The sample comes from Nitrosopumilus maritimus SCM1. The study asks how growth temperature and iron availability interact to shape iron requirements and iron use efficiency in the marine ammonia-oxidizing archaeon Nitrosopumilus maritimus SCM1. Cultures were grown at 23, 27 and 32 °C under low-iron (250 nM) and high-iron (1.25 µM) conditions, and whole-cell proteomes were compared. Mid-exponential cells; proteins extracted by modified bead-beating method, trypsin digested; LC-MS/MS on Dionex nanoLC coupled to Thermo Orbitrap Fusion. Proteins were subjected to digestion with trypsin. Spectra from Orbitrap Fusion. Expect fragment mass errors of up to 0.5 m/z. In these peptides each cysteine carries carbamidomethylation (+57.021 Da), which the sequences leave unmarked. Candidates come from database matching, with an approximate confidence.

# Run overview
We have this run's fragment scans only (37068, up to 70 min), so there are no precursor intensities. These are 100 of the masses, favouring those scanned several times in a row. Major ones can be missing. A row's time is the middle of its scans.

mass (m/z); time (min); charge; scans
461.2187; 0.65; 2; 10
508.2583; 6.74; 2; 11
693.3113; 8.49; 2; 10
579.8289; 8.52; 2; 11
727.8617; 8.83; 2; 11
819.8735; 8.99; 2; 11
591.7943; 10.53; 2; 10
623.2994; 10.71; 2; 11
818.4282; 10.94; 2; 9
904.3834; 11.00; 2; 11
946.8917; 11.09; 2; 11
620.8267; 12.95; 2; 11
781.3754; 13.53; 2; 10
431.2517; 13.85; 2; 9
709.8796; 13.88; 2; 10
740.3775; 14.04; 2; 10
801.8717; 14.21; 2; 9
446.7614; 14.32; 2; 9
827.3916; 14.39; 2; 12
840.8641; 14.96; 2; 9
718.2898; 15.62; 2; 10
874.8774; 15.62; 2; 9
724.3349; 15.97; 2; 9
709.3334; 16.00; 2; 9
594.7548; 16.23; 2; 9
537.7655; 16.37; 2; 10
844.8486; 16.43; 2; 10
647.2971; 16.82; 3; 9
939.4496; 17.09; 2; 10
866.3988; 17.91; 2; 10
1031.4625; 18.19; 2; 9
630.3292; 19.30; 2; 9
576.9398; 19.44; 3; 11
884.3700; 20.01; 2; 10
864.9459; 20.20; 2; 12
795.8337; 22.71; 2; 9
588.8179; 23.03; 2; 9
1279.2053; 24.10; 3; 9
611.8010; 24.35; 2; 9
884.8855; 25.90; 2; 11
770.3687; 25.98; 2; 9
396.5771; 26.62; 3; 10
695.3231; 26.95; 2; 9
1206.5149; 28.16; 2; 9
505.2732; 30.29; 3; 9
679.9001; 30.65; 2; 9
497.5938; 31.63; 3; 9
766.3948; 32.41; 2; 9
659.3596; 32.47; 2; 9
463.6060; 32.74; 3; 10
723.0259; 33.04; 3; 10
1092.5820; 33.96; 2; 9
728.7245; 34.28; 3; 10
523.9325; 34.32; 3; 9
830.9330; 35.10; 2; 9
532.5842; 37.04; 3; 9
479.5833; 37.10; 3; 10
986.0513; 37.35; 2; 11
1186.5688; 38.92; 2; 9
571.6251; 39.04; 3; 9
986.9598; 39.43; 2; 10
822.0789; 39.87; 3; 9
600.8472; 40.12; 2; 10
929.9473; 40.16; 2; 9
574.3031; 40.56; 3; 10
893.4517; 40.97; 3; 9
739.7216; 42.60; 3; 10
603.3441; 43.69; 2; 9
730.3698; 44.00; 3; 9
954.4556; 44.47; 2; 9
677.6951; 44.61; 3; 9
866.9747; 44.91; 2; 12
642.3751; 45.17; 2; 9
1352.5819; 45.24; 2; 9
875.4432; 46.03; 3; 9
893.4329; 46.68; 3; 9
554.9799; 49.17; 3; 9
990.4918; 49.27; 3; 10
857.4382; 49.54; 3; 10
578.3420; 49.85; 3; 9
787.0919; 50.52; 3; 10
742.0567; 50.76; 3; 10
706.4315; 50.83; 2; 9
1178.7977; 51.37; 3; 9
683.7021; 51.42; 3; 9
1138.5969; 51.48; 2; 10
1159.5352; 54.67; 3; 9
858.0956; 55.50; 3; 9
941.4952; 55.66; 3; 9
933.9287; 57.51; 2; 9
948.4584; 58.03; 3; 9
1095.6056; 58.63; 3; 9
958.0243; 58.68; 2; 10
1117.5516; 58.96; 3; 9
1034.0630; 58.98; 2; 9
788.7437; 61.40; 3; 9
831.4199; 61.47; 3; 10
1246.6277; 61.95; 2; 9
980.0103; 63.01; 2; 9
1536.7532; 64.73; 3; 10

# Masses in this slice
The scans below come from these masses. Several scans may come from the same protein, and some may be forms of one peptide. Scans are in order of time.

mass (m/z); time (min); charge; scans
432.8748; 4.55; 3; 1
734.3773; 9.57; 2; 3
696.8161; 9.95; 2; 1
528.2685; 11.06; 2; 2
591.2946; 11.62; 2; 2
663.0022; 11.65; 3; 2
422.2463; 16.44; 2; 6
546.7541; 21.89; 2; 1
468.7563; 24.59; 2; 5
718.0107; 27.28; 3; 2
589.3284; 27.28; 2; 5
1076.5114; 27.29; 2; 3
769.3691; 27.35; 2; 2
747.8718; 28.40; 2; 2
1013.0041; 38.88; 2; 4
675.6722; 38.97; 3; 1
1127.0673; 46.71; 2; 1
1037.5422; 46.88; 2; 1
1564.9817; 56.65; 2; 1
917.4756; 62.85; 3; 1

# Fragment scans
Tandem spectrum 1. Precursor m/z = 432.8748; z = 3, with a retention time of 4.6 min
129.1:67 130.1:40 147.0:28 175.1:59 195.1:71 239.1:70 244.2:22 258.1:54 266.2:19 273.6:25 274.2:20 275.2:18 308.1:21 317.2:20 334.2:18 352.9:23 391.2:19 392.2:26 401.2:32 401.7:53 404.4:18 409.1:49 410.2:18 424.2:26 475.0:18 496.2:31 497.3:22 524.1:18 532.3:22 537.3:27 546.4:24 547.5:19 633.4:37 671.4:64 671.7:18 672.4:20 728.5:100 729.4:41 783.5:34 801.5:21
Labelled peaks: y1 +R (175.1) | y3 +AY (409.1) | y4 +H (546.4) | y4++ (273.6) | y5 +S (633.4) | y5++ (317.2) | y6++ +A (352.9) | y7 +P (801.5) | y7++ (401.7) | b2 +HK (266.2) | b4 +DD (496.2) | y3-H2O (391.2) | y5-H2O++ (308.1) | y3-NH3 or y7-H2O++ (392.2) | y3 13C (410.2)
Possible peptides:
1) HKDDPASHAYR (confidence 0.99)
Protein: Putative 3-methyladenine DNA glycosylase (Nmar_1057, A9A4H5)

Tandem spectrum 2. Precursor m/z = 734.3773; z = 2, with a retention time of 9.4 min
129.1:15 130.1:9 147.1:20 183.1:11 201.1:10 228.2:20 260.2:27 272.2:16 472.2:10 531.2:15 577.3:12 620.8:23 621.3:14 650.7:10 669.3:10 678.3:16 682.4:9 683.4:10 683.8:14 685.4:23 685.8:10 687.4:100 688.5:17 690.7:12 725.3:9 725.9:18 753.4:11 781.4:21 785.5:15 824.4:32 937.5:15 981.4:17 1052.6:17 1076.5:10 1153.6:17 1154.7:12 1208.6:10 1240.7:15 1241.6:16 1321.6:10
Labelled peaks: y1 +K (147.1) | y2 +I (260.2) | y6 (687.4) | y7 +H (824.4) | y8 +I (937.5) | y9 +D (1052.6) | y10 +T (1153.6) | y10++ (577.3) | y11 +S (1240.7) | y11++ (620.8) | y12++ +N (678.3) | b2 +LN (228.2) | b5 +STD (531.2) | b7 +IH (781.4) | b11 (1208.6) | b12 +I (1321.6) | y1-H2O (129.1) | a7 (753.4) | precursor-H2O++ (725.3) | y6 13C (688.5) | y10 13C (1154.7)
Possible peptides:
1) LNSTDIHPNSEIK (confidence 0.99)
Protein: Uncharacterized protein (Nmar_1541, A9A4Y3)

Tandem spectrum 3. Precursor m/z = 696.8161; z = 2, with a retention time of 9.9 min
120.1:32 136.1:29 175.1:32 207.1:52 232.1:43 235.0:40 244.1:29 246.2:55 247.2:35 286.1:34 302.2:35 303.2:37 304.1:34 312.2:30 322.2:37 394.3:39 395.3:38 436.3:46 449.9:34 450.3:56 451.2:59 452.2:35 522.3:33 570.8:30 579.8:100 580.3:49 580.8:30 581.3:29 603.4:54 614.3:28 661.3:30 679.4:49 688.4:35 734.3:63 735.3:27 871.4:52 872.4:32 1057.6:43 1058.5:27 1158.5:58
Labelled peaks: y1 +R (175.1) | y2 +G (232.1) | y5 +EIE (603.4) | y6 +M (734.3) | y7 +H (871.4) | y7++ (436.3) | y9 +GE (1057.6) | y10 +T (1158.5) | y10++ (579.8) | y11++ +Y (661.3) | b2 +AY (235.0) | b5 +TGE (522.3) | a2 (207.1) | immonium Y (136.1) | y6 13C (735.3) | y7 13C (872.4) | y9 13C (1058.5)
Possible peptides:
1) AYTGEHMEIEGR (confidence 0.99)
Protein: SnoaL-like domain-containing protein (Nmar_1077, A9A4J5)

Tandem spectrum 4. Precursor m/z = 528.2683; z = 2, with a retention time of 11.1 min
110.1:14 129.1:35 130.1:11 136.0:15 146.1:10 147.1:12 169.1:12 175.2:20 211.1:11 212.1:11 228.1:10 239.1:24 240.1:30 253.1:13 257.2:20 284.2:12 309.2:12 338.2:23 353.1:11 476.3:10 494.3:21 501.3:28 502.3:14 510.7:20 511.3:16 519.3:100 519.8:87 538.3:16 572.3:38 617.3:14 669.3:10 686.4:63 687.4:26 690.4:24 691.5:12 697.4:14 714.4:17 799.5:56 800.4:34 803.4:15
Labelled peaks: y1 +R (175.2) | y2 +Y (338.2) | y3 +Y (501.3) | y4 +A (572.3) | y5 +N (686.4) | y6 +L (799.5) | b2 +QQ (257.2) | b2-H2O (239.1) | b2-NH3 (240.1) | b3-NH3 (353.1) | b5-NH3 (538.3) | a6 (690.4) | precursor-H2O++ (519.3) | immonium Y (136.0) | y5 13C (687.4) | y6 13C (800.4)
Possible peptides:
1) QQLNAYYR (confidence 0.99)
Protein: Ribosomal-protein-alanine acetyltransferase (Nmar_0292, A9A404)

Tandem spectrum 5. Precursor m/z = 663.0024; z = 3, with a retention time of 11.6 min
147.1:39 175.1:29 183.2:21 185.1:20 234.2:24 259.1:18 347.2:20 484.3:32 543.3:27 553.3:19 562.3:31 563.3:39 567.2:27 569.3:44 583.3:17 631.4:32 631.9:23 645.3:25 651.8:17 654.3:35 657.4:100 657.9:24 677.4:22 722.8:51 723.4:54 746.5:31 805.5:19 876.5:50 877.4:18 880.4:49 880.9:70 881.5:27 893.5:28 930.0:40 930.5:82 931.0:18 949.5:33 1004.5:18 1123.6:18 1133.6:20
Labelled peaks: y1 +K (147.1) | y7 (876.5) | y8 +K (1004.5) | y9 +E (1133.6) | y9++ (567.2) | y12++ +PLT (723.4) | y15++ +DAE (880.4) | y16++ +V (930.0) | b5 (543.3) | y2-NH3 (259.1) | precursor-H2O+++ (657.4) | y7 13C (877.4)
Possible peptides:
1) KVDAEPLTEKEQDDLEK (confidence 0.90)
Protein: DNA-directed RNA polymerase subunit Rpo6 (rpo6, A9A2B7)

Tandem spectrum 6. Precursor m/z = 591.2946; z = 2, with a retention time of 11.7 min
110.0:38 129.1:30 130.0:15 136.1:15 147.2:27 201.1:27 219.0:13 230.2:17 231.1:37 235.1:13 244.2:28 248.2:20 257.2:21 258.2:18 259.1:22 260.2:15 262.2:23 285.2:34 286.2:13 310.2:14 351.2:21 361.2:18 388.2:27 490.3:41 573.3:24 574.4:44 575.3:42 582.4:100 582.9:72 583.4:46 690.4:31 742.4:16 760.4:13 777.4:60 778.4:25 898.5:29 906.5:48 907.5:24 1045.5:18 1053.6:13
Labelled peaks: y2 +SR (262.2) | y3 +V (361.2) | y4 +E (490.3) | y6 +TV (690.4) | y7 +S (777.4) | y8 +E (906.5) | y9 +F (1053.6) | y2-H2O (244.2) | y7-NH3 (760.4) | b2-NH3 (259.1) | b3-NH3 (388.2) | a2 (248.2) | precursor-H2O++ (582.4) | y7 13C (778.4) | y8 13C (907.5)
Possible peptides:
1) QFESTVEVSR (confidence 0.99)
Protein: Uncharacterized protein (Nmar_1063, A9A4I1)

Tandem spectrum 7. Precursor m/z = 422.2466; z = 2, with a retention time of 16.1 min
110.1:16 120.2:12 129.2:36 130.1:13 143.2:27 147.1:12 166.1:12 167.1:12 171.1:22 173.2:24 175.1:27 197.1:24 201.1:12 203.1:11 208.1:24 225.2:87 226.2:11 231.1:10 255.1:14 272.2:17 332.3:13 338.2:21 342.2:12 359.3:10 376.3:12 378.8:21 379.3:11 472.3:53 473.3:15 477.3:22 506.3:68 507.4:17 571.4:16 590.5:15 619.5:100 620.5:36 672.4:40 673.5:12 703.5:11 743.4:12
Labelled peaks: y1 +R (175.1) | y3 +AI (359.3) | y4 +F (506.3) | y5 +L (619.5) | y6++ +H (378.8) | b2 +SH (225.2) | b3 +L (338.2) | y3-NH3 (342.2) | a2 (197.1) | immonium H (110.1) | immonium F (120.2) | y4 13C (507.4) | y5 13C (620.5)
Possible peptides:
1) SHLFAIR (confidence 0.99)
Protein: Transcription elongation factor Spt5 (spt5, A9A583)

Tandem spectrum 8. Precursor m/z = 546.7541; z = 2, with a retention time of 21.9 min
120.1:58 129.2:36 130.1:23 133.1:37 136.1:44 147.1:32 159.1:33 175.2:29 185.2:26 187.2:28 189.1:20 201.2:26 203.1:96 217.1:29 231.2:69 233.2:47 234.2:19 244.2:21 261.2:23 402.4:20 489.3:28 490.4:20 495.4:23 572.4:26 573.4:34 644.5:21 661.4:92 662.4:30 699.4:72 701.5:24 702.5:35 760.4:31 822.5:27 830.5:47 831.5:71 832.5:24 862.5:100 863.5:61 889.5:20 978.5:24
Labelled peaks: y1 +K (147.1) | y4 +SNF (495.4) | y6 +GF (699.4) | y7 +Y (862.5) | b2 +TE (231.2) | y1-H2O (129.2) | a2 (203.1) | immonium F (120.1) | immonium Y (136.1) | y7 13C (863.5)
Possible peptides:
1) TEYGFSNFK (confidence 0.98)
Protein: Ribosomal-protein-alanine acetyltransferase (Nmar_0292, A9A404)

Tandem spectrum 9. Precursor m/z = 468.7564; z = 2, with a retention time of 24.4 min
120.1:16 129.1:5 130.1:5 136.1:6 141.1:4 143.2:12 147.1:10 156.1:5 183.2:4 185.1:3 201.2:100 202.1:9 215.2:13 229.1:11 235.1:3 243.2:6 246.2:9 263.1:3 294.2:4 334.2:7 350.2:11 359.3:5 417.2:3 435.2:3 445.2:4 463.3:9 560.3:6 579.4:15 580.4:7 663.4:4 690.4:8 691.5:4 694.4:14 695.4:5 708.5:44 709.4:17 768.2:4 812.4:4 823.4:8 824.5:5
Labelled peaks: y1 +K (147.1) | y2 +V (246.2) | y3 +L (359.3) | y5 +GY (579.4) | y6 +E (708.5) | b2 +DI (229.1) | y1-H2O (129.1) | y1-NH3 (130.1) | y6-H2O (690.4) | b5-H2O (560.3) | a2 (201.2) | a6 (663.4) | immonium Y (136.1) | y5 13C (580.4) | y6 13C (709.4)
Possible peptides:
1) DIEGYLVK (confidence 0.99)
Protein: Transcription elongation factor Spt5 (spt5, A9A583)

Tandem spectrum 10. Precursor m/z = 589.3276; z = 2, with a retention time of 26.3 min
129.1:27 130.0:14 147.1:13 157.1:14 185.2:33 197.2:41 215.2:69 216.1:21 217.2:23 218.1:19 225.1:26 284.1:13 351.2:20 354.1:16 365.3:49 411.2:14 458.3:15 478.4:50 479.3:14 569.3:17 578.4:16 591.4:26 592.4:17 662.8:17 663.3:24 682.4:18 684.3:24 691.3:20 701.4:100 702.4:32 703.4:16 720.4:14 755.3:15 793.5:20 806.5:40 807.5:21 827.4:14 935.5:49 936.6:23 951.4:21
Labelled peaks: y1 +K (147.1) | y2 +A (218.1) | y3 +F (365.3) | y4 +I (478.4) | y5 +I (591.4) | y7 +SQ (806.5) | y8 +E (935.5) | y1-H2O (129.1) | b2-H2O (225.1) | b3-H2O (354.1) | b5-H2O (569.3) | b6-H2O (682.4) | a2 (215.2) | y4 13C (479.3) | y7 13C (807.5) | y8 13C (936.6)
Possible peptides:
1) EIESQIIFAK (confidence 0.99)
Protein: Uncharacterized protein (Nmar_1541, A9A4Y3)

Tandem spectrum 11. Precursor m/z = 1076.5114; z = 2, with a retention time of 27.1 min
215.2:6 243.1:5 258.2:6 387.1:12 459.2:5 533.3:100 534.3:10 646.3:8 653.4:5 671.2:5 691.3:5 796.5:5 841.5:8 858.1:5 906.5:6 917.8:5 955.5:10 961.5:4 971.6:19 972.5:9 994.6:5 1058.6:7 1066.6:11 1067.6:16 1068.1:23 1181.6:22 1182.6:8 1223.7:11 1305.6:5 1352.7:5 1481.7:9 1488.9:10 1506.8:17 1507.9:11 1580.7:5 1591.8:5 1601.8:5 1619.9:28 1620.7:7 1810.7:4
Labelled peaks: y4 (533.3) | y5 +I (646.3) | y8 +PVE (971.6) | y10 +HD (1223.7) | y11 +E (1352.7) | y12 +E (1481.7) | y13 +V (1580.7) | y14++ +T (841.5) | y15 +E (1810.7) | y16++ +V (955.5) | b2 +EI (243.1) | b9 (1066.6) | b10 +D (1181.6) | b13 +PVE (1506.8) | b14 +I (1619.9) | y2-H2O (258.2) | b6-H2O (653.4) | b13-H2O (1488.9) | b14-H2O (1601.8) | a2 (215.2) | a14 (1591.8) | precursor-H2O++ (1067.6) | y4 13C (534.3) | y8 13C (972.5) | b10 13C (1182.6) | b13 13C (1507.9) | b14 13C (1620.7)
Possible peptides:
1) EIVETVEEHDPVEIPCEK (confidence 0.99)
Protein: DNA-directed RNA polymerase subunit Rpo6 (rpo6, A9A2B7)

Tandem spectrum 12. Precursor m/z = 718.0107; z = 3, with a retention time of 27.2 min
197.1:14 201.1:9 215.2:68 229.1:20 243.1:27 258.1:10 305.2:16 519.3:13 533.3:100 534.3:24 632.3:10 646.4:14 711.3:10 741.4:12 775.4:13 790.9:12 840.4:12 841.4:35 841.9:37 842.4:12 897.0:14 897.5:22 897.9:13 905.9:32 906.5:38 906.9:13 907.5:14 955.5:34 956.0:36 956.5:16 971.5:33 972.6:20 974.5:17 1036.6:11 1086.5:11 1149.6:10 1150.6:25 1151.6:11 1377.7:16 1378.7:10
The same neutral mass as scan 11, at another charge and at about the same time. Recurring here: scan 11's b2, y4, y5, y8, y14++ and y16++.
Labelled peaks: y4 (533.3) | y5 +I (646.4) | y6 +E (775.4) | y8 +PV (971.5) | y9 +D (1086.5) | y12++ +EEH (741.4) | y13++ +V (790.9) | y14++ +T (841.4) | y15++ +E (905.9) | y16++ +V (955.5) | b2 +EI (243.1) | b12 (1377.7) | y15-H2O++ (897.0) | a2 (215.2) | y4 13C (534.3) | y8 13C (972.6) | b12 13C (1378.7)
Possible peptides:
1) EIVETVEEHDPVEIPCEK (confidence 0.99)
Protein: DNA-directed RNA polymerase subunit Rpo6 (rpo6, A9A2B7)

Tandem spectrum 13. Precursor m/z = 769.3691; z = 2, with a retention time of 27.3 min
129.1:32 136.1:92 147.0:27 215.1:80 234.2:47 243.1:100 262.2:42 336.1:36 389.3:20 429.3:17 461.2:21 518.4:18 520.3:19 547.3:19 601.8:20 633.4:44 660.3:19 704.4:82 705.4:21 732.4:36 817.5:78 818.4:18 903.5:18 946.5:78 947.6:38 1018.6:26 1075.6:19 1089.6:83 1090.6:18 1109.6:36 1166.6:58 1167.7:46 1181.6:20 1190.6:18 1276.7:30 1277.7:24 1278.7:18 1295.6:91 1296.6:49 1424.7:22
Labelled peaks: y1 +K (147.0) | y3 +IE (389.3) | y4 +E (518.4) | y5 +D (633.4) | y6 +A (704.4) | y7 +I (817.5) | y8 +E (946.5) | y9 +Y (1109.6) | y10 +G (1166.6) | y11 +E (1295.6) | y12 +E (1424.7) | b2 +IE (243.1) | b4 +EG (429.3) | y1-H2O (129.1) | a2 (215.1) | immonium Y (136.1) | y6 13C (705.4) | y7 13C (818.4) | y8 13C (947.6) | y10 13C (1167.7) | y11 13C (1296.6)
Possible peptides:
1) IEEGYEIADEIEK (confidence 0.99)
Protein: NAD(P)H dehydrogenase (Quinone) (Nmar_1170, A9A5R1)

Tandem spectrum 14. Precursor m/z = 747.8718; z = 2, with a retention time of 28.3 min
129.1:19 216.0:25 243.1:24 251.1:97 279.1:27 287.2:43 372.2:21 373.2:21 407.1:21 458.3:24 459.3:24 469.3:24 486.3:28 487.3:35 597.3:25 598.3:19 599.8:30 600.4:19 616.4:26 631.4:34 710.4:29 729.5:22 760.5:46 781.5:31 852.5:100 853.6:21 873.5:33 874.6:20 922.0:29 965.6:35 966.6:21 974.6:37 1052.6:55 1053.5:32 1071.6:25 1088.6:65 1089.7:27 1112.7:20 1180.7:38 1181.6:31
Labelled peaks: y5 (631.4) | y6 +E (760.5) | y7 +I (873.5) | y8 +T (974.6) | y9 +N (1088.6) | b2 +DY (279.1) | b3 +Q (407.1) | y1-H2O (129.1) | y9-NH3 (1071.6) | y10-H2O++ (599.8) | a2 (251.1) | y7 13C (874.6) | y9 13C (1089.7)
Possible peptides:
1) DYQNTIELEELK (confidence 0.99)
Protein: SnoaL-like domain-containing protein (Nmar_1077, A9A4J5)

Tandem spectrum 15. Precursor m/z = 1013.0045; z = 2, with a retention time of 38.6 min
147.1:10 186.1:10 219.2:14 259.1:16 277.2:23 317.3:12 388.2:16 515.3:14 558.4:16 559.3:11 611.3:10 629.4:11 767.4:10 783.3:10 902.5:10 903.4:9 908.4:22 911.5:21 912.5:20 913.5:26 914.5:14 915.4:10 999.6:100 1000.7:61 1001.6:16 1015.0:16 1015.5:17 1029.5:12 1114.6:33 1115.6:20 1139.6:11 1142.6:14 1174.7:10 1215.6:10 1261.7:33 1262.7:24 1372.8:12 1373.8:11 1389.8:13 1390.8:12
Labelled peaks: y1 +K (147.1) | y7 (911.5) | b10 (1114.6) | y2-NH3 (259.1) | b10 13C (1115.6)
Possible peptides:
1) VLPNGDYQNIPIDYFEK (confidence 0.60)
Protein: DNA-directed RNA polymerase subunit Rpo6 (rpo6, A9A2B7), if the peptide is right

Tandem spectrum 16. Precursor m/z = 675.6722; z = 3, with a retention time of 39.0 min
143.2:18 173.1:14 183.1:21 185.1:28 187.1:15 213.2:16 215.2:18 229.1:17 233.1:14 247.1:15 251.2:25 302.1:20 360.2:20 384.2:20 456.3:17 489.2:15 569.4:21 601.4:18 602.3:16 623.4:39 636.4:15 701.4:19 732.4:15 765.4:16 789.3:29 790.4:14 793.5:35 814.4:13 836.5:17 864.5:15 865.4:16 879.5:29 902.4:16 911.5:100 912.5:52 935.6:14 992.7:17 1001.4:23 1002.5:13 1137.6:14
Labelled peaks: y5 (701.4) | y6 +I (814.4) | y7 +P (911.5) | y7++ (456.3) | b2 +VL (213.2) | b9 (1001.4) | a2 (185.1) | y7 13C (912.5) | b9 13C (1002.5)
Possible peptides:
1) VLPNGDYQNIPIDYFEK (confidence 0.90)
Protein: DNA-directed RNA polymerase subunit Rpo6 (rpo6, A9A2B7)

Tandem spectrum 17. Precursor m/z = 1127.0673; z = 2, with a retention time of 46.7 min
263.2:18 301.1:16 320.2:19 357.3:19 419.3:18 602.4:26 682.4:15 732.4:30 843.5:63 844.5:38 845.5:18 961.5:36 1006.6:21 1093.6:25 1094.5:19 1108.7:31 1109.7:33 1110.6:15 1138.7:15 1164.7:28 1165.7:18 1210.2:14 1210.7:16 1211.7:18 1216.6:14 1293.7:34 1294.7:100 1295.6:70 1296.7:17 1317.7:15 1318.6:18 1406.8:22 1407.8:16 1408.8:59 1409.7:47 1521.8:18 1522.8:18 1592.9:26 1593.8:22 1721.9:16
Labelled peaks: y10 (1110.6) | y12 +PS (1294.7) | y13 +N (1408.8) | y14 +I (1521.8) | y15 +A (1592.9) | y16 +E (1721.9) | b3 +GYV (320.2) | b4 +V (419.3) | b7 +IEA (732.4) | b8 +I (845.5) | y10-NH3 (1093.6) | y10-NH3 13C (1094.5) | y12 13C (1295.6) | y13 13C (1409.7) | y14 13C (1522.8) | y15 13C (1593.8)
Possible peptides:
1) GYVVIEAINPSDAYMAVEGVR (confidence 0.90)
Protein: Transcription elongation factor Spt5 (spt5, A9A583)

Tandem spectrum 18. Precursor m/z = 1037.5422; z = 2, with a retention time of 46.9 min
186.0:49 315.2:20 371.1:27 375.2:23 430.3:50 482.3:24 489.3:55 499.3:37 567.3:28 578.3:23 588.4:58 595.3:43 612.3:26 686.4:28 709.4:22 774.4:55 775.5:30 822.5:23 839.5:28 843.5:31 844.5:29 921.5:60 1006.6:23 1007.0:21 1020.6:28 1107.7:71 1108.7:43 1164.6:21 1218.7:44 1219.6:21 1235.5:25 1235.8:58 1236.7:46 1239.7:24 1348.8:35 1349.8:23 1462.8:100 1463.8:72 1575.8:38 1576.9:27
Labelled peaks: y3 +DLK (375.2) | y4 +N (489.3) | y5 +V (588.4) | y6 +W (774.4) | y7 +F (921.5) | y8 +V (1020.6) | y9 +S (1107.7) | y10 +Q (1235.8) | y11 +I (1348.8) | y12 +N (1462.8) | y13 +I (1575.8) | b2 +AN (186.0) | b4 +AN (371.1) | b5 +Q (499.3) | b6 +I (612.3) | b8 +NI (839.5) | y10-NH3 (1218.7) | b5-NH3 (482.3) | b6-NH3 (595.3) | b7-NH3 (709.4) | b8-NH3 (822.5) | y6 13C (775.5) | y9 13C (1108.7) | y10-NH3 13C (1219.6) | y10 13C (1236.7) | y11 13C (1349.8) | y12 13C (1463.8) | y13 13C (1576.9)
Possible peptides:
1) ANANQINIQSVFWVNDLK (confidence 0.99)
Protein: Transcription elongation factor Spt5 (spt5, A9A583)

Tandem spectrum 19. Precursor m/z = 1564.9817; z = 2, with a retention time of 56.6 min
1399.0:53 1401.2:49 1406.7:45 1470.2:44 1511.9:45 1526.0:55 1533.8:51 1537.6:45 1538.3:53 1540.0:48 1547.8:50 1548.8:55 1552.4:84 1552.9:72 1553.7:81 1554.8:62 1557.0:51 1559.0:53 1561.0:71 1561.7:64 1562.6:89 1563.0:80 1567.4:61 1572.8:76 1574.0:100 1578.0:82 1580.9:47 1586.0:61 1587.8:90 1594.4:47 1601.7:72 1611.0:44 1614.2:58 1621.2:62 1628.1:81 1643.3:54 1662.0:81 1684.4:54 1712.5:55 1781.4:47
Labelled peaks: no ion series assigned
Possible peptides: not identified

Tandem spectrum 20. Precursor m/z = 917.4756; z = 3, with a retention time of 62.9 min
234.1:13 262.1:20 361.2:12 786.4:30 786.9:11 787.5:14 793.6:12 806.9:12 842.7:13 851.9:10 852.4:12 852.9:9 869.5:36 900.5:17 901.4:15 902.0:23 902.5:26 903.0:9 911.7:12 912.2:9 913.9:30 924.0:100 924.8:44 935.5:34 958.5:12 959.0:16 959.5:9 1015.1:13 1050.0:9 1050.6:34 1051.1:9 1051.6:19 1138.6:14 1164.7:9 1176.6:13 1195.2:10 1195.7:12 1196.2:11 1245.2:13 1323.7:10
Labelled peaks: no ion series assigned
Possible peptides: not identified

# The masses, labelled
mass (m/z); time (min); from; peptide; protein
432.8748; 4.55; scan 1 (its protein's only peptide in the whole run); HKDDPASHAYR; Putative 3-methyladenine DNA glycosylase (A9A4H5) (rests on one peptide)
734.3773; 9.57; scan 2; LNSTDIHPNSEIK; Uncharacterized protein (A9A4Y3)
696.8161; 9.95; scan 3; AYTGEHMEIEGR; SnoaL-like domain-containing protein (A9A4J5)
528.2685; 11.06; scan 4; QQLNAYYR; Ribosomal-protein-alanine acetyltransferase (A9A404)
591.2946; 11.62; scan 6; QFESTVEVSR; Uncharacterized protein (A9A4I1)
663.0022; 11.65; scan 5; KVDAEPLTEKEQDDLEK; rpo6
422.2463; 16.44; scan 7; SHLFAIR; spt5
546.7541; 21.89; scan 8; TEYGFSNFK; Ribosomal-protein-alanine acetyltransferase (A9A404)
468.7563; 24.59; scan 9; DIEGYLVK; spt5
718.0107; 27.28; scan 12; EIVETVEEHDPVEIPCEK; rpo6
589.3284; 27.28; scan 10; EIESQIIFAK; Uncharacterized protein (A9A4Y3)
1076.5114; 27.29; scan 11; EIVETVEEHDPVEIPCEK; rpo6
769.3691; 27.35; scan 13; IEEGYEIADEIEK; NAD(P)H dehydrogenase (Quinone) (A9A5R1)
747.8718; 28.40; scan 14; DYQNTIELEELK; SnoaL-like domain-containing protein (A9A4J5)
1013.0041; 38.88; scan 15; VLPNGDYQNIPIDYFEK (uncertain); rpo6, if the peptide is right
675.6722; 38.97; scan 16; VLPNGDYQNIPIDYFEK; rpo6
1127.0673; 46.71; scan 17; GYVVIEAINPSDAYMAVEGVR; spt5
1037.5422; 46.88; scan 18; ANANQINIQSVFWVNDLK; spt5
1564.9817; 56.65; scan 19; unknown; -
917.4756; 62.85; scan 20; unknown; -

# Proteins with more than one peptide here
- Scans 2 and 10: 2 peptides of Uncharacterized protein (Nmar_1541, A9A4Y3). These scans cover residues 8-20 and 104-113 of its 116 residues.
- Scans 3 and 14: 2 peptides of SnoaL-like domain-containing protein (Nmar_1077, A9A4J5). These scans cover residues 49-60 and 100-111 of its 134 residues.
- Scans 4 and 8: 2 peptides of Ribosomal-protein-alanine acetyltransferase (Nmar_0292, A9A404). These scans cover residues 75-83 and 151-158 of its 171 residues.
- Scans 5, 11, 12 and 16: 3 peptides of DNA-directed RNA polymerase subunit Rpo6 (rpo6, A9A2B7). These scans cover residues 61-77, 86-103 and 166-182 of its 182 residues. Scan 15 may belong here too.
- Scans 7, 9, 17 and 18: 4 peptides of Transcription elongation factor Spt5 (spt5, A9A583). These scans cover residues 7-13, 30-68 and 82-89 of its 152 residues.